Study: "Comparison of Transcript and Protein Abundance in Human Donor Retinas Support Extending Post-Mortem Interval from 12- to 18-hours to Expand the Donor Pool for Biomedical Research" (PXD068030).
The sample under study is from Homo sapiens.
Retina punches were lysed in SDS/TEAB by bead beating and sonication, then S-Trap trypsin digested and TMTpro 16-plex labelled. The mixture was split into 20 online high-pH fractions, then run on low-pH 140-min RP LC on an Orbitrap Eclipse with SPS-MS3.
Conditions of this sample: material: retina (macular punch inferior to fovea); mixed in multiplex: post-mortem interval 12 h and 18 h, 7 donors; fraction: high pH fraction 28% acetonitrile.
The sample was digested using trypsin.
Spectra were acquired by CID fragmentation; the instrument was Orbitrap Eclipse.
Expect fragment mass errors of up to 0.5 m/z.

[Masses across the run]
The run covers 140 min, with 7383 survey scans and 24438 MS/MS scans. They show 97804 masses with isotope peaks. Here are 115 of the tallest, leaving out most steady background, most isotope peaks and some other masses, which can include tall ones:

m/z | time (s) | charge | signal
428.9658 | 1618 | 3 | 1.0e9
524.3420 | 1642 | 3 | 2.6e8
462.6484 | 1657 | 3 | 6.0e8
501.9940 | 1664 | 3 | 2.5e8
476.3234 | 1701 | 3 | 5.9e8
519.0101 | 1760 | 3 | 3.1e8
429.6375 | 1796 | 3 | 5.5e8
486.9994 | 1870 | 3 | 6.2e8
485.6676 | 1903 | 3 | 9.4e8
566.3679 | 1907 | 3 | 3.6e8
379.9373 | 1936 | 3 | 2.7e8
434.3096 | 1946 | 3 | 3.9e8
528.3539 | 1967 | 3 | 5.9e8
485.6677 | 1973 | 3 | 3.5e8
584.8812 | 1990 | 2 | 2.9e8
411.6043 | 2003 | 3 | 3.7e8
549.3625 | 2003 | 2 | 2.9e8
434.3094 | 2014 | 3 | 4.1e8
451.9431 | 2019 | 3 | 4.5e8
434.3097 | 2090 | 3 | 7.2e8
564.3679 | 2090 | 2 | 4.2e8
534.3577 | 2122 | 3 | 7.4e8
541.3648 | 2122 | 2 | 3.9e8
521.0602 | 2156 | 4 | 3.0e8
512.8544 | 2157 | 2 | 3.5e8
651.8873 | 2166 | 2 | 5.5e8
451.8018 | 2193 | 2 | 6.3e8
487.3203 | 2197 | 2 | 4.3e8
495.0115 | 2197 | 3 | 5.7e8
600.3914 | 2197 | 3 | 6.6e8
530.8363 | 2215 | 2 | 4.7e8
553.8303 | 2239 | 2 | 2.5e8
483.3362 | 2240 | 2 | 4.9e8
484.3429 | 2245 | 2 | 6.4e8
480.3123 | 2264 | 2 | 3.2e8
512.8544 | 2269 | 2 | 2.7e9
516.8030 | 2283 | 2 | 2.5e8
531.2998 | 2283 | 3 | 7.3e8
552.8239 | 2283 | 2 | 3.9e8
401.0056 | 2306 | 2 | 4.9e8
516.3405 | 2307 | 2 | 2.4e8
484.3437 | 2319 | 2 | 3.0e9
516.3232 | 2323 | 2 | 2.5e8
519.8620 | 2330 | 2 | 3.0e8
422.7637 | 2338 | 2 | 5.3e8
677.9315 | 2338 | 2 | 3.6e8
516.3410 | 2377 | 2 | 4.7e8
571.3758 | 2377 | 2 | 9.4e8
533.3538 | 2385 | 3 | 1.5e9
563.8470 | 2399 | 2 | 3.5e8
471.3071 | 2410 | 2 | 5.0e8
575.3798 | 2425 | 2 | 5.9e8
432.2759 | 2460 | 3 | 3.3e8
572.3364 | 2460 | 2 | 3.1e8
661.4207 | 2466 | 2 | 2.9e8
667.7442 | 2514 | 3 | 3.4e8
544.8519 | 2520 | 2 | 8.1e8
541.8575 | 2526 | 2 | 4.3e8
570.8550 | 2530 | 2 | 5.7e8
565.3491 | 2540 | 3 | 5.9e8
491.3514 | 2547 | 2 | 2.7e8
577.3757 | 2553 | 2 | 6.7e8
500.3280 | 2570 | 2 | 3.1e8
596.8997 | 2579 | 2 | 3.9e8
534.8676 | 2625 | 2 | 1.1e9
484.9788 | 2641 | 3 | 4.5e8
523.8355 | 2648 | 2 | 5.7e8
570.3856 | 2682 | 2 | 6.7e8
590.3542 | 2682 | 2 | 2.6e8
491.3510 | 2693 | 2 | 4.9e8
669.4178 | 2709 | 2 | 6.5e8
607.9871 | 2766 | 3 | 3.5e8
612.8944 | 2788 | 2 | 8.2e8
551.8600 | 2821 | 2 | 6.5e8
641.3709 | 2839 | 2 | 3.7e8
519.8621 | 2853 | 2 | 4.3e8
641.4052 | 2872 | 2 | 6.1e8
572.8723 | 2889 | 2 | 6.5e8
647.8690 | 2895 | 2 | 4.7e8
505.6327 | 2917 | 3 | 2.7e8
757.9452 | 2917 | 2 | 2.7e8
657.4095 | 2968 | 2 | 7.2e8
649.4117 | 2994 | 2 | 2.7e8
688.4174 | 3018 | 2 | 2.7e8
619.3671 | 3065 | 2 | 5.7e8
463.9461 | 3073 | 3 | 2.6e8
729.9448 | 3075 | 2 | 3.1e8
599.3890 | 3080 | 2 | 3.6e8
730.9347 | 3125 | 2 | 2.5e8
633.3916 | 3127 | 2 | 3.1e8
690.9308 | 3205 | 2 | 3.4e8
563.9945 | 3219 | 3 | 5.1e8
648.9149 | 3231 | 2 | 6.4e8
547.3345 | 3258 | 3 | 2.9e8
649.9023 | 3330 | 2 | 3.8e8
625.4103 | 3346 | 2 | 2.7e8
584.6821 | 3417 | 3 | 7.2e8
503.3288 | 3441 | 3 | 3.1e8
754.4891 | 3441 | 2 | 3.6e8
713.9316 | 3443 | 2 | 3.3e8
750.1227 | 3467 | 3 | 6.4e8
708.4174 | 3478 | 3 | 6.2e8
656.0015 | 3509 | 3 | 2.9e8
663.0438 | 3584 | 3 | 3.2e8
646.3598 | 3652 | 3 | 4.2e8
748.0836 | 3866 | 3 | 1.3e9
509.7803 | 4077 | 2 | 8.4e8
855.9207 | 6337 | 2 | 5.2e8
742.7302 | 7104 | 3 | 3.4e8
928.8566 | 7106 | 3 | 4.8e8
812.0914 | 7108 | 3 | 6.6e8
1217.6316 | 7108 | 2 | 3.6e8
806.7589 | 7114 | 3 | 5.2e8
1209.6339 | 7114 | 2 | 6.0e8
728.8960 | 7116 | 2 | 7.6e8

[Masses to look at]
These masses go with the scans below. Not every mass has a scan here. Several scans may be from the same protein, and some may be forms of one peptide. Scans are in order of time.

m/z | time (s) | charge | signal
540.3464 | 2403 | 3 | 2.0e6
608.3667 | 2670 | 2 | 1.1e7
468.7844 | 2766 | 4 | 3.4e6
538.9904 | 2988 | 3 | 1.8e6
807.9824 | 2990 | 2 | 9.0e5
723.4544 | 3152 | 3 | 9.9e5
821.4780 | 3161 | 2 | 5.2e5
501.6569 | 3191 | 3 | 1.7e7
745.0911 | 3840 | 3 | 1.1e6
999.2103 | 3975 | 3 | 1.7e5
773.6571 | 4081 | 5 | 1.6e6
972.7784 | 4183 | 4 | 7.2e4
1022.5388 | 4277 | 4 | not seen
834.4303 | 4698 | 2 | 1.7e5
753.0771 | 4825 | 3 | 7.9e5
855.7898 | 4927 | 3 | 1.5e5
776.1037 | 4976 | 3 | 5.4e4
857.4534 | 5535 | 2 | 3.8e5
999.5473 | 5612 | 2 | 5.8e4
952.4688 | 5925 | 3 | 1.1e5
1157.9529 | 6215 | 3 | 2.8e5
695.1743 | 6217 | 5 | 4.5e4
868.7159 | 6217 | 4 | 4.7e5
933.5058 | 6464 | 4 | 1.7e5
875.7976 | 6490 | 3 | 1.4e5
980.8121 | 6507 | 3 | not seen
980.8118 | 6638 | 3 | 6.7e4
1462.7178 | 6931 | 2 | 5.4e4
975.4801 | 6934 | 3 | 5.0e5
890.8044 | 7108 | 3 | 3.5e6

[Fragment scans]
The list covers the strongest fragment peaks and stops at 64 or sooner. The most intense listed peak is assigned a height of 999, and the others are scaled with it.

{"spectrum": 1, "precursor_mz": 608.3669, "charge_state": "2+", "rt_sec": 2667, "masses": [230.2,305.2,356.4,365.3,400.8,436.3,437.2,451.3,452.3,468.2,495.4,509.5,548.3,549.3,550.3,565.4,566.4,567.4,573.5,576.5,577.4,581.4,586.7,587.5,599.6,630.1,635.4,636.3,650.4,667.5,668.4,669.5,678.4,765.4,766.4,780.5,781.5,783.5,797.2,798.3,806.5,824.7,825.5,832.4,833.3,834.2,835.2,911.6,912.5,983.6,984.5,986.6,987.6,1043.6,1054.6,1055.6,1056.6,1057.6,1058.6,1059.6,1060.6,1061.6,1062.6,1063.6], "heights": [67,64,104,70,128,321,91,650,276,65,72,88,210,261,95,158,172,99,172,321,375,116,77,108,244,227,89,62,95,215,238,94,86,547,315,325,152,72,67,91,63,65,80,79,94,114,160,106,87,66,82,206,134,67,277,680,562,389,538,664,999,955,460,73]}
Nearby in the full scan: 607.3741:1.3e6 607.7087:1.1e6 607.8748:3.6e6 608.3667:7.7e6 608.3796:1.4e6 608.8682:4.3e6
Candidates: none found

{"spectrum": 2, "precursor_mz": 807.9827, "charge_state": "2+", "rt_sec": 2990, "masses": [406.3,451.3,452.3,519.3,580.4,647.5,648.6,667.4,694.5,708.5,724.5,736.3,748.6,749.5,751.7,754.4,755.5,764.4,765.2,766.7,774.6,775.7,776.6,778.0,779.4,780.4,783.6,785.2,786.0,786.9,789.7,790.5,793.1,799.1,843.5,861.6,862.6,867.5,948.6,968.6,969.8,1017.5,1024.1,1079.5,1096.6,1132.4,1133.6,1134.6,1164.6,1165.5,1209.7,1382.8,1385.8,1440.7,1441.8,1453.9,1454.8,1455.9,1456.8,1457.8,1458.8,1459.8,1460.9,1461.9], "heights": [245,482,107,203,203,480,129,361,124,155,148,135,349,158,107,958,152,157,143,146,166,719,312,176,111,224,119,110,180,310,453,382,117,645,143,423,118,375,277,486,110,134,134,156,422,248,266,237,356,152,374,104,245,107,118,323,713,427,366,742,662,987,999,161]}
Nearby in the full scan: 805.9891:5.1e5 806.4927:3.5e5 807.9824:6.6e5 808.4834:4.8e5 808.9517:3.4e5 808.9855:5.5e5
Candidates:
1. (tmtpro)-TLQTLSSEK(tmtpro) (0.99)
Source protein: Serine/threonine-protein kinase DCLK1 (DCLK1, O15075)
Fragment annotation: 451.3 y1+, 580.4 y2+, 667.4 y3+, 754.4 y4+, 867.5 y5+, 968.6 y6+, 1096.6 y7+, 1209.7 y8+, 406.3 b1+, 519.3 b2+, 647.5 b3+, 748.6 b4+, 861.6 b5+, 948.6 b6+, 1164.6 b8+, 843.5 b5-H2O+, 1017.5 b7-H2O+, 799.1 prec-H2O++, 452.3 y1+ iso1, 648.6 b3+ iso1, 749.5 b4+ iso1, 755.5 y4+ iso1, 862.6 b5+ iso1, 969.8 y6+ iso1, 1165.5 b8+ iso1

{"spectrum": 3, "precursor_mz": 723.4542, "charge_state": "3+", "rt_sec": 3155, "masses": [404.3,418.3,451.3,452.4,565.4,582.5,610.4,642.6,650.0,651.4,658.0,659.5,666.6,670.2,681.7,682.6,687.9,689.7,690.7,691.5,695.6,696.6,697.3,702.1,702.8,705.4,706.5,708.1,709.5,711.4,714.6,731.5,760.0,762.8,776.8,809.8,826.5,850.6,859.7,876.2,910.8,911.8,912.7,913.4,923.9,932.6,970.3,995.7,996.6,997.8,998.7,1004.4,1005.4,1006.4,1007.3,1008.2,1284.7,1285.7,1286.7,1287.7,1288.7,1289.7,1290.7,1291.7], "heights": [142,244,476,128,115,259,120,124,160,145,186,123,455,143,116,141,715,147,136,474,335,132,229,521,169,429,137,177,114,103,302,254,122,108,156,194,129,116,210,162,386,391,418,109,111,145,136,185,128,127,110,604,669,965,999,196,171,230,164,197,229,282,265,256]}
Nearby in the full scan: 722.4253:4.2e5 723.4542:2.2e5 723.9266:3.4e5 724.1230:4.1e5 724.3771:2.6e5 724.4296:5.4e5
Candidates:
1. (tmtpro)-LVVDK(tmtpro)PEQTVK(tmtpro) (0.99)
Source protein: Mitochondrial nucleoid-associated protein 1 (MTNAP1, Q9BSJ5)
Fragment annotation: 451.3 y1+, 651.4 y3+, 1005.4 y6+, 826.5 y9++, 876.2 y10++, 418.3 b1+, 731.5 b4+, 582.5 b5++, 695.6 b7++, 859.7 b10++, 452.4 y1+ iso1

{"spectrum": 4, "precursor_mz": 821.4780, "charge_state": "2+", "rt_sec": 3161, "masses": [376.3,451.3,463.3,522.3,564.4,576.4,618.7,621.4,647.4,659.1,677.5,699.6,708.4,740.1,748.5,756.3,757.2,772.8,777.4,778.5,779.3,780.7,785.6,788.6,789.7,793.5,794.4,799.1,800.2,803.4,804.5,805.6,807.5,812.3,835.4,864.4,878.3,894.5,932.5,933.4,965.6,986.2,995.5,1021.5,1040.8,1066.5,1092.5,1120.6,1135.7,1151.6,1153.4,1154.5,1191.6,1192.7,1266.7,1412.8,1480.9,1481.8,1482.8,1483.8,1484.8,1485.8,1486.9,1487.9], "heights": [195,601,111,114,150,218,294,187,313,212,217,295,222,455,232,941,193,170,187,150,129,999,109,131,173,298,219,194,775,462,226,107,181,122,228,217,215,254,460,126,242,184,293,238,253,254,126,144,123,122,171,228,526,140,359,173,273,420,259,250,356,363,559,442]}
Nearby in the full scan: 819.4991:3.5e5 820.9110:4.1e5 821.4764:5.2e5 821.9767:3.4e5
Candidates:
1. (tmtpro)-AMGIAGTDVAK(tmtpro) (0.99)
Source protein: Plasma membrane calcium-transporting ATPase 1 (ATP2B1, P20020) (or a close relative)
Fragment annotation: 451.3 y1+, 522.3 y2+, 621.4 y3+, 894.5 y6+, 965.6 y7+, 1135.7 y9+, 1266.7 y10+, 376.3 b1+, 564.4 b3+, 677.5 b4+, 748.5 b5+, 1021.5 b8+, 1120.6 b9+, 1191.6 b10+, 812.3 prec-H2O++, 1192.7 b10+ iso1

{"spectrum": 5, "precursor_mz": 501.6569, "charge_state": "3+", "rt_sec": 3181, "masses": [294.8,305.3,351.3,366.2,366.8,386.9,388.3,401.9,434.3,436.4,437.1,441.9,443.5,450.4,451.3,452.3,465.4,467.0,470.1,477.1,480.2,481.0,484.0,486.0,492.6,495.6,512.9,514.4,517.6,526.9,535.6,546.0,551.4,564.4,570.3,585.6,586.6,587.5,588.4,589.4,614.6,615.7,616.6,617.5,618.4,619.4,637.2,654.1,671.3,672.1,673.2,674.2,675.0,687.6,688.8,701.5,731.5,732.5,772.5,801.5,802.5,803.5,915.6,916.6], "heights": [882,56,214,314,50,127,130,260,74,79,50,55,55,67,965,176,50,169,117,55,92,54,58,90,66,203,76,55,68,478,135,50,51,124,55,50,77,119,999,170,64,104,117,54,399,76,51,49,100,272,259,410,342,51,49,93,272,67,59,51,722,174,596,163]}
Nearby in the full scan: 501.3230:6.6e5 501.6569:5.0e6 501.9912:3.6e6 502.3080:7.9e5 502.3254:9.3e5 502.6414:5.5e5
Candidates: not identified

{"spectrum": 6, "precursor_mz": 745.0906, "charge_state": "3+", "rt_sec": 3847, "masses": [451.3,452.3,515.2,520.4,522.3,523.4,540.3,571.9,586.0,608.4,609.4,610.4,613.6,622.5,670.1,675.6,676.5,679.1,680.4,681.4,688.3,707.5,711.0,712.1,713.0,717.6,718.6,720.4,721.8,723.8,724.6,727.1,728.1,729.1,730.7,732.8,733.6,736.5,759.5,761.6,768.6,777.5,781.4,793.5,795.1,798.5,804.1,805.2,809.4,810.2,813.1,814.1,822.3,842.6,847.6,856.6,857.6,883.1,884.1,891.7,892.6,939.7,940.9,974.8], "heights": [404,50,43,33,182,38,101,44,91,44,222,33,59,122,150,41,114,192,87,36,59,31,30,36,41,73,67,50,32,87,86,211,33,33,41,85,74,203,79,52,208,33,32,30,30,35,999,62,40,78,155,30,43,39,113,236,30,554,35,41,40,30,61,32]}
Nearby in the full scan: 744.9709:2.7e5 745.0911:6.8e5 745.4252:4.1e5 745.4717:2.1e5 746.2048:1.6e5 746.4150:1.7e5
Candidates:
1. (tmtpro)-AVLSPESSIYTTASAK(tmtpro) (0.90)
Source protein: Potassium voltage-gated channel subfamily B member 1 (KCNB1, Q14721)
Fragment annotation: 451.3 y1+, 522.3 y2+, 609.4 y3+, 680.4 y4+, 781.4 y5+, 675.6 b4+, 676.5 b10++, 727.1 b11++, 813.1 b13++, 856.6 b14++, 586.0 b9-H2O++, 768.6 b12-H2O++, 804.1 b13-H2O++, 847.6 b14-H2O++, 883.1 b15-H2O++, 452.3 y1+ iso1, 610.4 y3+ iso1, 681.4 y4+ iso1

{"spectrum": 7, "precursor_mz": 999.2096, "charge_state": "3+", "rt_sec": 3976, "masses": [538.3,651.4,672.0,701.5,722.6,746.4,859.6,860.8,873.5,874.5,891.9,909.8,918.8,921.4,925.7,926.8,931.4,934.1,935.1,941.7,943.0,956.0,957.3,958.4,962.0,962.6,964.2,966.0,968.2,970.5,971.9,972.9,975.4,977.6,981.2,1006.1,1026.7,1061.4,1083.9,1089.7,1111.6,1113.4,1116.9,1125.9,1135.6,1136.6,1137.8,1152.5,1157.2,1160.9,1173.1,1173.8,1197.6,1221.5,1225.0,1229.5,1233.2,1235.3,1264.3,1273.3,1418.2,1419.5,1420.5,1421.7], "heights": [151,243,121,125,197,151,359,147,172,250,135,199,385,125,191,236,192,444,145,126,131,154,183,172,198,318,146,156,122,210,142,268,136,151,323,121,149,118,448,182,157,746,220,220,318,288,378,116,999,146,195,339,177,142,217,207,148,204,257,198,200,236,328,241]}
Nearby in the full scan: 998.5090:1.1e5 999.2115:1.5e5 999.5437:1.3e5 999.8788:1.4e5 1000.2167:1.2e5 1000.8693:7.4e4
Candidates:
1. (tmtpro)-QQNAQGGFSSTQDTVVALHALSK(tmtpro) (0.99)
Source protein: Alpha-2-macroglobulin (A2M, P01023)
Fragment annotation: 538.3 y2+, 651.4 y3+, 722.6 y4+, 859.6 y5+, 672.0 y10++, 1125.9 y19++, 746.4 b4+, 874.5 b5+, 1135.6 b8+, 1137.8 b19++, 1173.1 b20++, 1026.7 y7-NH3+, 968.2 b16-H2O++, 1264.3 b22-H2O++, 931.4 b6+ or y15++, 1273.3 b22++ or y22-H2O++, 860.8 y5+ iso1, 1136.6 b8+ iso1

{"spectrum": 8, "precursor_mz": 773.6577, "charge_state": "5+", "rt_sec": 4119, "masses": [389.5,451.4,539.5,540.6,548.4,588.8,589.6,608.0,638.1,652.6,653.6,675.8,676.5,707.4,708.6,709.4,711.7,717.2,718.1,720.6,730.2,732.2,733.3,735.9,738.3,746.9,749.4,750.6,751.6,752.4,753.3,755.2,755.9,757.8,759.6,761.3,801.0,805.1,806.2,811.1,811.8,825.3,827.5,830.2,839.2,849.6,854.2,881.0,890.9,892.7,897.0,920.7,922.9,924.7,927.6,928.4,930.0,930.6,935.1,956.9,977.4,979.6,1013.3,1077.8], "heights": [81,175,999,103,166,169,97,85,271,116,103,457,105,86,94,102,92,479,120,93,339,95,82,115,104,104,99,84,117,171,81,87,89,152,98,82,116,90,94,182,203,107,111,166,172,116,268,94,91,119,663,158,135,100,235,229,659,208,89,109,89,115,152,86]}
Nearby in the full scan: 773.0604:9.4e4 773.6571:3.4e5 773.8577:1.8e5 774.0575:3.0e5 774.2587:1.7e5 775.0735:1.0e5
Candidates:
1. (tmtpro)-K(tmtpro)K(tmtpro)NEELEQLYQDQEVPK(tmtpro)PK(tmtpro) (0.99)
Source protein: Pyridoxine-5'-phosphate oxidase (PNPO, Q9NVS9)
Fragment annotation: 451.4 y1+, 548.4 y2+, 1077.8 y4+, 539.5 y4++, 839.2 y9++, 920.7 y10++, 977.4 y11++, 892.7 b7++, 1013.3 b9++, 675.8 b9+++, 730.2 b10+++, 897.0 b14+++, 930.0 b15+++

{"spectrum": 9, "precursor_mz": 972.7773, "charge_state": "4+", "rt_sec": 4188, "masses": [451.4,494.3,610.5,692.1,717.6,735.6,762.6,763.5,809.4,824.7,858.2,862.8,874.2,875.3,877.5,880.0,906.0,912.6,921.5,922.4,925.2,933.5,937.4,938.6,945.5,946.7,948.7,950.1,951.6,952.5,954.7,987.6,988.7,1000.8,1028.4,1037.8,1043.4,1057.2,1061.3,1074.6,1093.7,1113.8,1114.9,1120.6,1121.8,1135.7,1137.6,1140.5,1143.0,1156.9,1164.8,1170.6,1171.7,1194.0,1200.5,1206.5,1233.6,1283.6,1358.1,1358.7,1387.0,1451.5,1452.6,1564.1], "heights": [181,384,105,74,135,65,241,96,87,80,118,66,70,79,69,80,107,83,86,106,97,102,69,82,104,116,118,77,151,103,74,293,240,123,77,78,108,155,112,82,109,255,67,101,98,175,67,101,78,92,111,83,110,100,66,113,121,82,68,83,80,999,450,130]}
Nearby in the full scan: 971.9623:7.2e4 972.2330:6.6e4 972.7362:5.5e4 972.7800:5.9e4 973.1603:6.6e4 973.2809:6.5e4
Candidates:
1. (tmtpro)-K(tmtpro)PQSAVYSTGSN(deam)GILLC(cam)EAEGEPQPTIK(tmtpro) (0.98)
Source protein: Neural cell adhesion molecule L1-like protein (CHL1, O00533)
Fragment annotation: 451.4 y1+, 762.6 y4+, 987.6 y6+, 494.3 y6++, 1120.6 b5+, 610.5 b6++, 692.1 b7++, 735.6 b8++, 858.2 b11++, 1000.8 b14++, 1057.2 b15++, 1113.8 b16++, 1194.0 b17++, 1358.7 b20++, 1387.0 b21++, 1451.5 b22++, 1564.1 b24++, 763.5 y4+ iso1

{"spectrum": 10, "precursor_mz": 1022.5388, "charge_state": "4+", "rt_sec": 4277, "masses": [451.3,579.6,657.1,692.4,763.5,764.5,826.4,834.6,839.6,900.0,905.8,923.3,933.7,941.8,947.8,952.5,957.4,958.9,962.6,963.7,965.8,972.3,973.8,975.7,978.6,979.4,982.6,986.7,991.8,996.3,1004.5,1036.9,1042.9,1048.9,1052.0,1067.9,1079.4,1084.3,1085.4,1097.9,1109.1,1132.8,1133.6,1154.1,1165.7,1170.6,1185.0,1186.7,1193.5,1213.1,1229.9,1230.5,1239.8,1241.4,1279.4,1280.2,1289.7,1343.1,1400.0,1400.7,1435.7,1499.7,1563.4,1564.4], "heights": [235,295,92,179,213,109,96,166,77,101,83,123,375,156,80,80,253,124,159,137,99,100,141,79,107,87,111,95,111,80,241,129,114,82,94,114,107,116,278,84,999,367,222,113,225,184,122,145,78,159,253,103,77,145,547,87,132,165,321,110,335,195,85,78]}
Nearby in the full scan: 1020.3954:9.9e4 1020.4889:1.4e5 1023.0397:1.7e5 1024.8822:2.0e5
Candidates:
1. (tmtpro)-QLQEQHYQQYM(ox)QQLYQVQLAQQQAALQK(tmtpro) (0.98)
Source protein: Golgi resident protein GCP60 (ACBD3, Q9H3P7)
Fragment annotation: 451.3 y1+, 692.4 y3+, 763.5 y4+, 834.6 y5+, 962.6 y6+, 1289.7 y9+, 1084.3 b14++, 1165.7 b15++, 1229.9 b16++, 1279.4 b17++, 1343.1 b18++, 1400.0 b19++, 1435.7 b20++, 1499.7 b21++, 1563.4 b22++, 764.5 y4+ iso1

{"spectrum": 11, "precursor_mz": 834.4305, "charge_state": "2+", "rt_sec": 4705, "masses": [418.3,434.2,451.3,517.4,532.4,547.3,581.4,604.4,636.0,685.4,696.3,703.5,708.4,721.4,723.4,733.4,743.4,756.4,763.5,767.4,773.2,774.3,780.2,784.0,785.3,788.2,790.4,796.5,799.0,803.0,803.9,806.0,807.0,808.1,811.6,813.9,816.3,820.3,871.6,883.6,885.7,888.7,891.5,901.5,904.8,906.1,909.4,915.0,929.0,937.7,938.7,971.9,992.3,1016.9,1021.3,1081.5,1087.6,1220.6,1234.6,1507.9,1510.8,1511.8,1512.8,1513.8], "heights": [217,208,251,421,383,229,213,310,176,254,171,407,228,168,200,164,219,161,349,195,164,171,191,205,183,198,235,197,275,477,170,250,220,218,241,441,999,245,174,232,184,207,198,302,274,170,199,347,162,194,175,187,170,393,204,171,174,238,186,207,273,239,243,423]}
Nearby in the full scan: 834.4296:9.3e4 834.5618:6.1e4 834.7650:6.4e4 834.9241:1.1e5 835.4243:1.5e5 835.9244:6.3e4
Candidates:
1. (tmtpro)-EFWPQEVWSR (0.80)
Source protein: Squalene synthase (FDFT1, P37268), if the peptide is right
Fragment annotation: 547.3 y4+, 901.5 y7+, 451.3 y7++, 1087.6 y8+, 1234.6 y9+, 434.2 b1+, 581.4 b2+, 767.4 b3+, 992.3 b5+, 1220.6 b7+

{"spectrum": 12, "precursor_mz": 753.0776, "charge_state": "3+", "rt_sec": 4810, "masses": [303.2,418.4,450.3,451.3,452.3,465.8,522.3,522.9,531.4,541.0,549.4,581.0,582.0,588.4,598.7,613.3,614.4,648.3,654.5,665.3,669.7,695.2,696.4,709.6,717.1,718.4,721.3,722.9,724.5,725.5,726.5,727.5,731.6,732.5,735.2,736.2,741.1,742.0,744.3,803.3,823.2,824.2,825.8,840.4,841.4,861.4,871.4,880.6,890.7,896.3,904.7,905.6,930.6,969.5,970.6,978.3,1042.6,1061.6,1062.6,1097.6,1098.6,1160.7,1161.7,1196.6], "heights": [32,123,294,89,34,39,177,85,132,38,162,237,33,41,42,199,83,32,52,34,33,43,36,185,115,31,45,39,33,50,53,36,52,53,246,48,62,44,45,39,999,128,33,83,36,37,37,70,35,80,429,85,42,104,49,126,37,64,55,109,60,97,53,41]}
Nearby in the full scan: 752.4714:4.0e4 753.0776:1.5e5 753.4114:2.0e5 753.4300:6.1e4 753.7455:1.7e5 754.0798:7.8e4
Candidates:
1. (tmtpro)-ILSNESLVQENLYFQR (0.99)
Source protein: Protein-arginine deiminase type-2 (PADI2, Q9Y2J8)
Fragment annotation: 303.2 y2+, 450.3 y3+, 613.3 y4+, 726.5 y5+, 840.4 y6+, 969.5 y7+, 1097.6 y8+, 549.4 y8++, 1196.6 y9+, 418.4 b1+, 531.4 b2+, 732.5 b4+, 1061.6 b7+, 1160.7 b8+, 581.0 b8++, 709.6 b10++, 823.2 b12++, 904.7 b13++, 978.3 b14++, 930.6 b6-H2O+, 451.3 y3+ iso1, 614.4 y4+ iso1, 841.4 y6+ iso1, 970.6 y7+ iso1, 1098.6 y8+ iso1, 1161.7 b8+ iso1

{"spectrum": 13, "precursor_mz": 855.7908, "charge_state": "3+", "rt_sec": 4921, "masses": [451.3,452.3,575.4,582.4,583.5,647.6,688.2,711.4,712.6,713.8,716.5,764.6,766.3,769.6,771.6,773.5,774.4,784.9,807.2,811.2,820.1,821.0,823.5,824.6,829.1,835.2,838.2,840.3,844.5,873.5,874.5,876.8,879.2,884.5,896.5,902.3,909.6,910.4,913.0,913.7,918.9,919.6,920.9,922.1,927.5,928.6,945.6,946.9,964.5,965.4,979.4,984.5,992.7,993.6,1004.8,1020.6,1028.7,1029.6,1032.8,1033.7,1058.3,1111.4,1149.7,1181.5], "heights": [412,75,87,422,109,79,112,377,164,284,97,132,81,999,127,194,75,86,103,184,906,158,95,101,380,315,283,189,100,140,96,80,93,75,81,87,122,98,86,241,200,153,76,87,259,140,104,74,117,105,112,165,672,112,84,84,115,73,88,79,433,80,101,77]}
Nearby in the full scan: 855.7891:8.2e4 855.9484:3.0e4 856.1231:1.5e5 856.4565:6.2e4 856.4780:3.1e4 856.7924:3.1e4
Candidates:
1. (tmtpro)-QNVQVFEFQLTSEEMK(tmtpro) (0.99)
Source protein: Aldo-keto reductase family 1 member C1 (AKR1C1, Q04828) (or a close relative)
Fragment annotation: 451.3 y1+, 582.4 y2+, 711.4 y3+, 927.5 y5+, 773.5 y10++, 896.5 y12++, 873.5 b5+, 1020.6 b6+, 1149.7 b7+, 769.6 b10++, 820.1 b11++, 992.7 b14++, 1058.3 b15++, 452.3 y1+ iso1, 583.5 y2+ iso1, 874.5 b5+ iso1, 928.6 y5+ iso1

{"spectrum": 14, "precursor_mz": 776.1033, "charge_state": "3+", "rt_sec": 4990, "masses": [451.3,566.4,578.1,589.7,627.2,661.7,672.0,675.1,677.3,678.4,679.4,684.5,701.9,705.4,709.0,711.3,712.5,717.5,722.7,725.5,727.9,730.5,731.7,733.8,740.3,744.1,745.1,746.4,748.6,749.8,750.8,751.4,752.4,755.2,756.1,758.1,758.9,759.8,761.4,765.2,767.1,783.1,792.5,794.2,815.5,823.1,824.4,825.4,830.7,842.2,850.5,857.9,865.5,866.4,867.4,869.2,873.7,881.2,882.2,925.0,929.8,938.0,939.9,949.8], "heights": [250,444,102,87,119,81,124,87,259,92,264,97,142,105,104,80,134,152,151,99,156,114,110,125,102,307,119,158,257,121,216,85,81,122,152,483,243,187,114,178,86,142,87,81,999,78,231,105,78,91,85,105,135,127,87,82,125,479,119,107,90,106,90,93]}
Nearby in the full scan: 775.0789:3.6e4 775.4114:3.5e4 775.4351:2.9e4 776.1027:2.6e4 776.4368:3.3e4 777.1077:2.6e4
Candidates:
1. (tmtpro)-GSAAAAVAGLEC(cam)ATLLDK(tmtpro) (0.90)
Source protein: Potassium voltage-gated channel subfamily B member 1 (KCNB1, Q14721)
Fragment annotation: 451.3 y1+, 566.4 y2+, 679.4 y3+, 792.5 y4+, 712.5 y10++, 717.5 b13++, 881.2 b16++, 815.5 b15-H2O++

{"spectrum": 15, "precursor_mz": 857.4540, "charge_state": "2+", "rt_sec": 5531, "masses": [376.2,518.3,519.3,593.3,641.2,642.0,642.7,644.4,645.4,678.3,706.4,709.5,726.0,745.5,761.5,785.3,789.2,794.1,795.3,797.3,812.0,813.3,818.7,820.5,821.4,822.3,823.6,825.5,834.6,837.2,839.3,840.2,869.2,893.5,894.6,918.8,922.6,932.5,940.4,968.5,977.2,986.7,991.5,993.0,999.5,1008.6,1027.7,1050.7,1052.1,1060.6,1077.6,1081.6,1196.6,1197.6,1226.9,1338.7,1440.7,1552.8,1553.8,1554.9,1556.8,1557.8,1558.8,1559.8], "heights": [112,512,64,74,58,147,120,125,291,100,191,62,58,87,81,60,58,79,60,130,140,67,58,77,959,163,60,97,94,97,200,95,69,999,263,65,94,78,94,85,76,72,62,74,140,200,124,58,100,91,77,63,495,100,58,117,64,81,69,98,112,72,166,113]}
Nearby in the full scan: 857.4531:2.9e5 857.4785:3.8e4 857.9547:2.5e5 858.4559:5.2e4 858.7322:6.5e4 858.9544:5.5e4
Candidates:
1. (tmtpro)-AC(cam)GLN(deam)FIDLMVR (0.99)
Source protein: Synaptic vesicle membrane protein VAT-1 homolog-like (VAT1L, Q9HCJ6)
Fragment annotation: 518.3 y4+, 893.5 y7+, 1008.6 y8+, 1338.7 y11+, 376.2 b1+, 593.3 b3+, 706.4 b4+, 821.4 b5+, 968.5 b6+, 1081.6 b7+, 1196.6 b8+, 1440.7 b10+, 991.5 y8-NH3+, 678.3 a4+, 822.3 b5+ iso1, 894.6 y7+ iso1, 1197.6 b8+ iso1

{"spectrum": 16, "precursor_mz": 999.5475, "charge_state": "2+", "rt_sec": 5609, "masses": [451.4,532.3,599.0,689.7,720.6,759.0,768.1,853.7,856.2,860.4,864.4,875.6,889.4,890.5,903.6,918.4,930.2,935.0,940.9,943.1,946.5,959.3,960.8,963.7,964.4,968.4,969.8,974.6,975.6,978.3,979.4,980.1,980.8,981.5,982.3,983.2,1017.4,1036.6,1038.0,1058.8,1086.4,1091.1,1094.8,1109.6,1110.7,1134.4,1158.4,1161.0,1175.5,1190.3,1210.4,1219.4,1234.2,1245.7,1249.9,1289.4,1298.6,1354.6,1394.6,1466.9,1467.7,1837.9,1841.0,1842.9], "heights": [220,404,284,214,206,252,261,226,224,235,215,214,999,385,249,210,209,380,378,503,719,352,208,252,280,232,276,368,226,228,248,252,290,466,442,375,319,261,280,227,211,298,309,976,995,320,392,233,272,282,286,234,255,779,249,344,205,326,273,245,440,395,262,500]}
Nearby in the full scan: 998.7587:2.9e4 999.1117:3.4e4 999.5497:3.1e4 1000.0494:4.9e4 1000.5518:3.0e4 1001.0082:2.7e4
Candidates:
1. (tmtpro)-QVLEDFPTISLEFR (0.90)
Source protein: Squalene synthase (FDFT1, P37268)
Fragment annotation: 451.4 y3+, 1109.6 y9+, 1466.9 y12+, 532.3 b2+, 889.4 b5+, 1036.6 b6+, 890.5 b5+ iso1

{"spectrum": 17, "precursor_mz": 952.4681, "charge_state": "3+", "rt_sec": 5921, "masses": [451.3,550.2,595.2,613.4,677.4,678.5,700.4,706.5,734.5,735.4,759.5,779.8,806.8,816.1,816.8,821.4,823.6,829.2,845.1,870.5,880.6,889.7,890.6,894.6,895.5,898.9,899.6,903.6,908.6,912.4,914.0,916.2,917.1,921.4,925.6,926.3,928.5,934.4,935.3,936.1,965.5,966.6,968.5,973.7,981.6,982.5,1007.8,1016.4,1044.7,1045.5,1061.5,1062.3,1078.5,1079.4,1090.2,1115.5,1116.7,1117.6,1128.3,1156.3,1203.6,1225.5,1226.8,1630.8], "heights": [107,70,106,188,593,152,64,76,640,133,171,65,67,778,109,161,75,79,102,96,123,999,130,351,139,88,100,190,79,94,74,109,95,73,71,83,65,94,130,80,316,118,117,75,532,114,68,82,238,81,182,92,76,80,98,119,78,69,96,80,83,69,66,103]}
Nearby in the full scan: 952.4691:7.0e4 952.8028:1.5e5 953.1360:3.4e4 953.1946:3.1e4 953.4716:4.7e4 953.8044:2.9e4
Candidates:
1. (tmtpro)-C(cam)LQDFFGDDDIFIAC(cam)GPEK(tmtpro) (0.99)
Source protein: Serine/threonine-protein kinase DCLK1 (DCLK1, O15075)
Fragment annotation: 451.3 y1+, 677.4 y3+, 734.5 y4+, 894.6 y5+, 965.5 y6+, 1078.5 y7+, 1225.5 y8+, 613.4 y8++, 706.5 b3+, 821.4 b4+, 968.5 b5+, 1115.5 b6+, 759.5 b10++, 1630.8 b11+, 816.1 b11++, 889.7 b12++, 981.6 b14++, 1090.2 b16++, 806.8 b11-H2O++, 880.6 b12-H2O++, 550.2 a2+, 1061.5 b15++ or y7-NH3+, 678.5 y3+ iso1, 735.4 y4+ iso1, 895.5 y5+ iso1, 966.6 y6+ iso1, 1116.7 b6+ iso1

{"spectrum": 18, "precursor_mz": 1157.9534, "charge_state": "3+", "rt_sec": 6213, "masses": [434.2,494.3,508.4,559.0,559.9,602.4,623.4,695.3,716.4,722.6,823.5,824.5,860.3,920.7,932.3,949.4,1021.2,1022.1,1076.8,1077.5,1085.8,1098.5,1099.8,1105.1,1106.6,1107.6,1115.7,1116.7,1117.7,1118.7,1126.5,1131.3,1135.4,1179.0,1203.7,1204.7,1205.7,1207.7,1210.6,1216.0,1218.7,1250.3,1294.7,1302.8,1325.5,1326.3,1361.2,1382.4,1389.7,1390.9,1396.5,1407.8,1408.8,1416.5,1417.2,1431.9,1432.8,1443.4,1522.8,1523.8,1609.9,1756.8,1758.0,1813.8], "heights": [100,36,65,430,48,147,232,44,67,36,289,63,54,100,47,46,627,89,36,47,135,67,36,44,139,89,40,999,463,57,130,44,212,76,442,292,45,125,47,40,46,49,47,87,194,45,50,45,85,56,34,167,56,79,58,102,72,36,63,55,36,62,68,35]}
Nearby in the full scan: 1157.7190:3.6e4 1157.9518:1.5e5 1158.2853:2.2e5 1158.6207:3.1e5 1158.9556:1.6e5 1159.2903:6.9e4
Candidates:
1. (tmtpro)-EPLFESVTSLDSFGNLEVSPPVTVN(deam)GK(tmtpro) (0.98)
Source protein: Protein-arginine deiminase type-2 (PADI2, Q9Y2J8)
Fragment annotation: 508.4 y2+, 623.4 y3+, 722.6 y4+, 823.5 y5+, 1116.7 y8+, 559.0 y8++, 1203.7 y9+, 602.4 y9++, 1302.8 y10+, 1431.9 y11+, 716.4 y11++, 932.3 y15++, 434.2 b1+, 920.7 b5+, 1106.6 b7+, 1207.7 b8+, 1294.7 b9+, 1407.8 b10+, 1522.8 b11+, 1609.9 b12+, 1756.8 b13+, 1813.8 b14+, 1021.2 b16++, 1085.8 b17++, 1135.4 b18++, 1325.5 b22++, 1389.7 b10-H2O+, 1126.5 b18-H2O++ or b18-NH3++, 824.5 y5+ iso1, 1107.6 b7+ iso1, 1117.7 y8+ iso1, 1204.7 y9+ iso1, 1390.9 b10-H2O+ iso1, 1408.8 b10+ iso1, 1432.8 y11+ iso1, 1523.8 b11+ iso1, 1758.0 b13+ iso1

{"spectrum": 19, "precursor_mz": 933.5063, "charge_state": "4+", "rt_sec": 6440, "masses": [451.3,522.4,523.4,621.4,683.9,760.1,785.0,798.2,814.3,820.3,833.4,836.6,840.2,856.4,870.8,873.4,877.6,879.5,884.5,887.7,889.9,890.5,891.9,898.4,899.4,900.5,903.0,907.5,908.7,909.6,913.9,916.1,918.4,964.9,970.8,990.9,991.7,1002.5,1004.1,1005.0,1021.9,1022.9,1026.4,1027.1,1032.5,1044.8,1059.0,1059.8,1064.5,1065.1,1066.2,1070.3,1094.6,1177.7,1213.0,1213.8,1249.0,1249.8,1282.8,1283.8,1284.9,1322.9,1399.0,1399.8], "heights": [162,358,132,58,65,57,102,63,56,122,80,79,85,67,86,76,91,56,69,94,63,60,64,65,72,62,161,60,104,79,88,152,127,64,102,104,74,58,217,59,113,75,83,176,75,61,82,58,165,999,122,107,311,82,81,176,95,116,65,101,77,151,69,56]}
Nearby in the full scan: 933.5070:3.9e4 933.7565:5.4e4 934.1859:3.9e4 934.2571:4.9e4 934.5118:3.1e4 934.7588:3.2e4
Candidates:
1. (tmtpro)-QVHDEEVAELLATLQASSQAAAEVDVTVAK(tmtpro) (0.90)
Source protein: Alpha-internexin (INA, Q16352)
Fragment annotation: 451.3 y1+, 522.4 y2+, 621.4 y3+, 820.3 b12++, 870.8 b13++, 990.9 b15++, 1026.4 b16++, 1070.3 b17++, 1177.7 b19++, 1249.0 b21++, 523.4 y2+ iso1

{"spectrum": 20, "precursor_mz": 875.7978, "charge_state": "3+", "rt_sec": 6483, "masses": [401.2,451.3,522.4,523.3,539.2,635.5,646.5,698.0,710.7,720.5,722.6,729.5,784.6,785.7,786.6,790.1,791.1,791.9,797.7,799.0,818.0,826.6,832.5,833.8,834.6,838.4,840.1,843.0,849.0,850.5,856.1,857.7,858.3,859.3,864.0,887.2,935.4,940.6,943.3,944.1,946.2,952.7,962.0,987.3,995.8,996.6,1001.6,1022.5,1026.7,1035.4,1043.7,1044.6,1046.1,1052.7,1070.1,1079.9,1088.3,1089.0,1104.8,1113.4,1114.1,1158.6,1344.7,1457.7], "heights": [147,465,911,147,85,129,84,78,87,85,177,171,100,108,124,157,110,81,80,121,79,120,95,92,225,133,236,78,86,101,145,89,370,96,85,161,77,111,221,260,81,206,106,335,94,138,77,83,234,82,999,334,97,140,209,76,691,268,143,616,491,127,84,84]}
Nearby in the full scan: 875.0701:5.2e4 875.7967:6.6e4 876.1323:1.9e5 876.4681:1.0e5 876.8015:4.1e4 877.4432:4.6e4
Candidates:
1. YAPTEAQLNAVDALIDSMSLAK(tmtpro) (0.90)
Source protein: X-ray repair cross-complementing protein 5 (XRCC5, P13010)
Fragment annotation: 451.3 y1+, 522.4 y2+, 635.5 y3+, 722.6 y4+, 940.6 y6+, 1158.6 b11+, 1344.7 b13+, 1457.7 b14+, 729.5 b14++, 887.2 b17++, 952.7 b18++, 1052.7 b20++, 1088.3 b21++, 720.5 b14-H2O++, 834.6 b16-H2O++, 987.3 b19-H2O++, 1043.7 b20-H2O++, 523.3 y2+ iso1

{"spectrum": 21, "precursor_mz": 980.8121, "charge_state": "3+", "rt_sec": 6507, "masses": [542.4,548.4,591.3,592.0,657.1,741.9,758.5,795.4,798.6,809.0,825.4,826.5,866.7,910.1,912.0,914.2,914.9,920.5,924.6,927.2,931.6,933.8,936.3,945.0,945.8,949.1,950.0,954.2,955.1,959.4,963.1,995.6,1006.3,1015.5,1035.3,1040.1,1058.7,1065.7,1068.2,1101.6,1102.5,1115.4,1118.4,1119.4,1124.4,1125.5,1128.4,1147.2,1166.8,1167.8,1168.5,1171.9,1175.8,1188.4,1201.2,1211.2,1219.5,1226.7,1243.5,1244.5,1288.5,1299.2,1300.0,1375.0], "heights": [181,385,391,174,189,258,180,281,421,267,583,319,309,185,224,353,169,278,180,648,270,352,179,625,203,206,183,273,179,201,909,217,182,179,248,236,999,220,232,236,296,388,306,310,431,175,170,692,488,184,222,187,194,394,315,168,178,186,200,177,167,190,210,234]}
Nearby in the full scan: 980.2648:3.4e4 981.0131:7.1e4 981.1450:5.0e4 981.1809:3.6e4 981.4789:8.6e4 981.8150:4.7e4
Candidates:
1. (tmtpro)-M(ox)VMISLEGEDGLDEIYSFSESLR (0.50)
2. (tmtpro)-MVM(ox)ISLEGEDGLDEIYSFSESLR (0.40)
Positional isomers that this scan does not fully resolve.
Source protein: X-ray repair cross-complementing protein 5 (XRCC5, P13010)
Fragment annotation for the first candidate: 591.3 y5+, 825.4 y7+, 1101.6 y9+, 758.5 y13++, 795.4 b4+, 995.6 b6+, 741.9 b11++, 798.6 b12++, 920.5 b14++, 1058.7 b16++, 1102.5 b17++, 1175.8 b18++, 1166.8 b18-H2O++, 826.5 y7+ iso1

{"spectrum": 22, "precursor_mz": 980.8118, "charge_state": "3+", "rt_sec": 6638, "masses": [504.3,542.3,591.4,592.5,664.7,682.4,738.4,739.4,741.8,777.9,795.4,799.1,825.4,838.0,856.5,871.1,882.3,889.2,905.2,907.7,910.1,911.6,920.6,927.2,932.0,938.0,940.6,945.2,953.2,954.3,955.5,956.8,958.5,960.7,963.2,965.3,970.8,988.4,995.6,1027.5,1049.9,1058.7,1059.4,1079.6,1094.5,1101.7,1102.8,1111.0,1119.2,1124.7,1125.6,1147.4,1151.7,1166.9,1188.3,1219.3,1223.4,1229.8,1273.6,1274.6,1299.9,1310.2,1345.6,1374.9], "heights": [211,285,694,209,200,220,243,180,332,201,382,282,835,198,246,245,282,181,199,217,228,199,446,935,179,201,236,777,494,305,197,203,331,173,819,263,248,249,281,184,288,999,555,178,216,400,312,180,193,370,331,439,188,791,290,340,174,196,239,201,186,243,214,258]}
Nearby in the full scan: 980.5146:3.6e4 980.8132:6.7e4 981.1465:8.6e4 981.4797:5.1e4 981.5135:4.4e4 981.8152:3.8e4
Candidates:
1. (tmtpro)-M(ox)VMISLEGEDGLDEIYSFSESLR (0.60)
2. (tmtpro)-MVM(ox)ISLEGEDGLDEIYSFSESLR (0.40)
Positional isomers that this scan does not fully resolve.
Source protein: X-ray repair cross-complementing protein 5 (XRCC5, P13010)
Fragment annotation for the first candidate: 504.3 y4+, 591.4 y5+, 738.4 y6+, 825.4 y7+, 988.4 y8+, 1101.7 y9+, 1345.6 y11+, 682.4 b3+, 795.4 b4+, 882.3 b5+, 995.6 b6+, 1124.7 b7+, 741.8 b11++, 920.6 b14++, 1058.7 b16++, 1219.3 b19++, 911.6 b14-H2O++, 1166.9 b18-H2O++, 1374.9 b22-H2O++, 592.5 y5+ iso1, 1102.8 y9+ iso1, 1125.6 b7+ iso1

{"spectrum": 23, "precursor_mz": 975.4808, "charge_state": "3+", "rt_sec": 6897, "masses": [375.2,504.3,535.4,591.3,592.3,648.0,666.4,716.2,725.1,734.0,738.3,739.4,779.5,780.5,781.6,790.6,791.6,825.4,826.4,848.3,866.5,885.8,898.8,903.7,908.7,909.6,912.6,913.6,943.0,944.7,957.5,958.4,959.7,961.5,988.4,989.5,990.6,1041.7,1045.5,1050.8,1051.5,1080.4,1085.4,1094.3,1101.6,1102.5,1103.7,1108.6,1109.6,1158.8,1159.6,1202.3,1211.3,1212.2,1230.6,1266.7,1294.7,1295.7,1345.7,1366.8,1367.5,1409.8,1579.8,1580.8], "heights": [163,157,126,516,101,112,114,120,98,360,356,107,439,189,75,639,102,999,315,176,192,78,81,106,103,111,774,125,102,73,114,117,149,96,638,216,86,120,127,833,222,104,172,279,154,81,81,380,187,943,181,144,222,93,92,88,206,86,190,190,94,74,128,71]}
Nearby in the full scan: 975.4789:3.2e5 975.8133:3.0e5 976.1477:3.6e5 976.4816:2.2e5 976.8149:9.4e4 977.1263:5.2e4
Candidates:
1. (tmtpro)-MVMISLEGEDGLDEIYSFSESLR (0.99)
Source protein: X-ray repair cross-complementing protein 5 (XRCC5, P13010)
Fragment annotation: 375.2 y3+, 504.3 y4+, 591.3 y5+, 738.3 y6+, 825.4 y7+, 988.4 y8+, 1101.6 y9+, 1230.6 y10+, 1345.7 y11+, 535.4 b2+, 666.4 b3+, 779.5 b4+, 866.5 b5+, 1108.6 b7+, 1294.7 b9+, 648.0 b9++, 1409.8 b10+, 734.0 b11++, 1579.8 b12+, 790.6 b12++, 912.6 b14++, 1050.8 b16++, 1094.3 b17++, 1211.3 b19++, 961.5 b6-H2O+, 725.1 b11-H2O++, 1041.7 b16-H2O++, 1158.8 b18-H2O++, 1202.3 b19-H2O++, 1366.8 b22-H2O++, 1266.7 b20-H2O++ or a9+, 592.3 y5+ iso1, 739.4 y6+ iso1, 780.5 b4+ iso1, 826.4 y7+ iso1, 989.5 y8+ iso1, 1102.5 y9+ iso1, 1109.6 b7+ iso1, 1295.7 b9+ iso1, 1580.8 b12+ iso1

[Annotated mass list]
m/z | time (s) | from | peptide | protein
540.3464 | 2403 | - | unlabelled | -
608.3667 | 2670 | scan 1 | unlabelled | -
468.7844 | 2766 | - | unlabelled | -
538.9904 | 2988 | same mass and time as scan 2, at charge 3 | (tmtpro)-TLQTLSSEK(tmtpro) | DCLK1
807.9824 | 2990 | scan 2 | (tmtpro)-TLQTLSSEK(tmtpro) | DCLK1
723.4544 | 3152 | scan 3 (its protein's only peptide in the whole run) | (tmtpro)-LVVDK(tmtpro)PEQTVK(tmtpro) | MTNAP1 (rests on one peptide)
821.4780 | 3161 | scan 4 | (tmtpro)-AMGIAGTDVAK(tmtpro) | ATP2B1 (or a close relative)
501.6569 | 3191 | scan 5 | unlabelled | -
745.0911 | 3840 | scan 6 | (tmtpro)-AVLSPESSIYTTASAK(tmtpro) | KCNB1
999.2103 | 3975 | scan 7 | (tmtpro)-QQNAQGGFSSTQDTVVALHALSK(tmtpro) | A2M
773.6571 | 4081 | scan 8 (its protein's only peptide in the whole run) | (tmtpro)-K(tmtpro)K(tmtpro)NEELEQLYQDQEVPK(tmtpro)PK(tmtpro) | PNPO (rests on one peptide)
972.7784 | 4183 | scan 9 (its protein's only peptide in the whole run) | (tmtpro)-K(tmtpro)PQSAVYSTGSN(deam)GILLC(cam)EAEGEPQPTIK(tmtpro) | CHL1 (rests on one peptide)
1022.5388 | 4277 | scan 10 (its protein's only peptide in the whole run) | (tmtpro)-QLQEQHYQQYM(ox)QQLYQVQLAQQQAALQK(tmtpro) | ACBD3 (rests on one peptide)
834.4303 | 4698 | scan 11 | (tmtpro)-EFWPQEVWSR (uncertain) | FDFT1, if the peptide is right
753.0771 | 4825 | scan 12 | (tmtpro)-ILSNESLVQENLYFQR | PADI2
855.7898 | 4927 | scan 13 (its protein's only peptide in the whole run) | (tmtpro)-QNVQVFEFQLTSEEMK(tmtpro) | AKR1C1 (or a close relative) (rests on one peptide)
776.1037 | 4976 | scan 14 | (tmtpro)-GSAAAAVAGLEC(cam)ATLLDK(tmtpro) | KCNB1
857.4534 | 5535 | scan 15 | (tmtpro)-AC(cam)GLN(deam)FIDLMVR | VAT1L
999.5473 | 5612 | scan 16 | (tmtpro)-QVLEDFPTISLEFR | FDFT1
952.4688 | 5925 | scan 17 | (tmtpro)-C(cam)LQDFFGDDDIFIAC(cam)GPEK(tmtpro) | DCLK1
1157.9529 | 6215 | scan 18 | (tmtpro)-EPLFESVTSLDSFGNLEVSPPVTVN(deam)GK(tmtpro) | PADI2
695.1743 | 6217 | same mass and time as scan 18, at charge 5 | (tmtpro)-EPLFESVTSLDSFGNLEVSPPVTVN(deam)GK(tmtpro) | PADI2
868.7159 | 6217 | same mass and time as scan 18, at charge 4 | (tmtpro)-EPLFESVTSLDSFGNLEVSPPVTVN(deam)GK(tmtpro) | PADI2
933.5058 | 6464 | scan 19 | (tmtpro)-QVHDEEVAELLATLQASSQAAAEVDVTVAK(tmtpro) | INA
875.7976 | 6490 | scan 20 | YAPTEAQLNAVDALIDSMSLAK(tmtpro) | XRCC5
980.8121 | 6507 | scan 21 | (tmtpro)-M(ox)VMISLEGEDGLDEIYSFSESLR (site uncertain) | XRCC5
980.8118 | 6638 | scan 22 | (tmtpro)-M(ox)VMISLEGEDGLDEIYSFSESLR (site uncertain) | XRCC5
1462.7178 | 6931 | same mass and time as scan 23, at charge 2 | (tmtpro)-MVMISLEGEDGLDEIYSFSESLR | XRCC5
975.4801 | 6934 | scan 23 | (tmtpro)-MVMISLEGEDGLDEIYSFSESLR | XRCC5
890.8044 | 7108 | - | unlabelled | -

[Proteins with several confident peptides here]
- Scans 2 and 17: 2 peptides of Serine/threonine-protein kinase DCLK1 (DCLK1, O15075). These scans cover residues 46-54 and 244-262 of its 740 residues.
- Scans 6 and 14: 2 peptides of Potassium voltage-gated channel subfamily B member 1 (KCNB1, Q14721). These scans cover residues 699-732 of its 858 residues.
- Scans 12 and 18: 2 peptides of Protein-arginine deiminase type-2 (PADI2, Q9Y2J8). These scans cover residues 396-422 and 531-546 of its 665 residues.
- Scans 20, 21, 22 and 23: 2 peptides of X-ray repair cross-complementing protein 5 (XRCC5, P13010). These scans cover residues 210-232 and 444-465 of its 732 residues.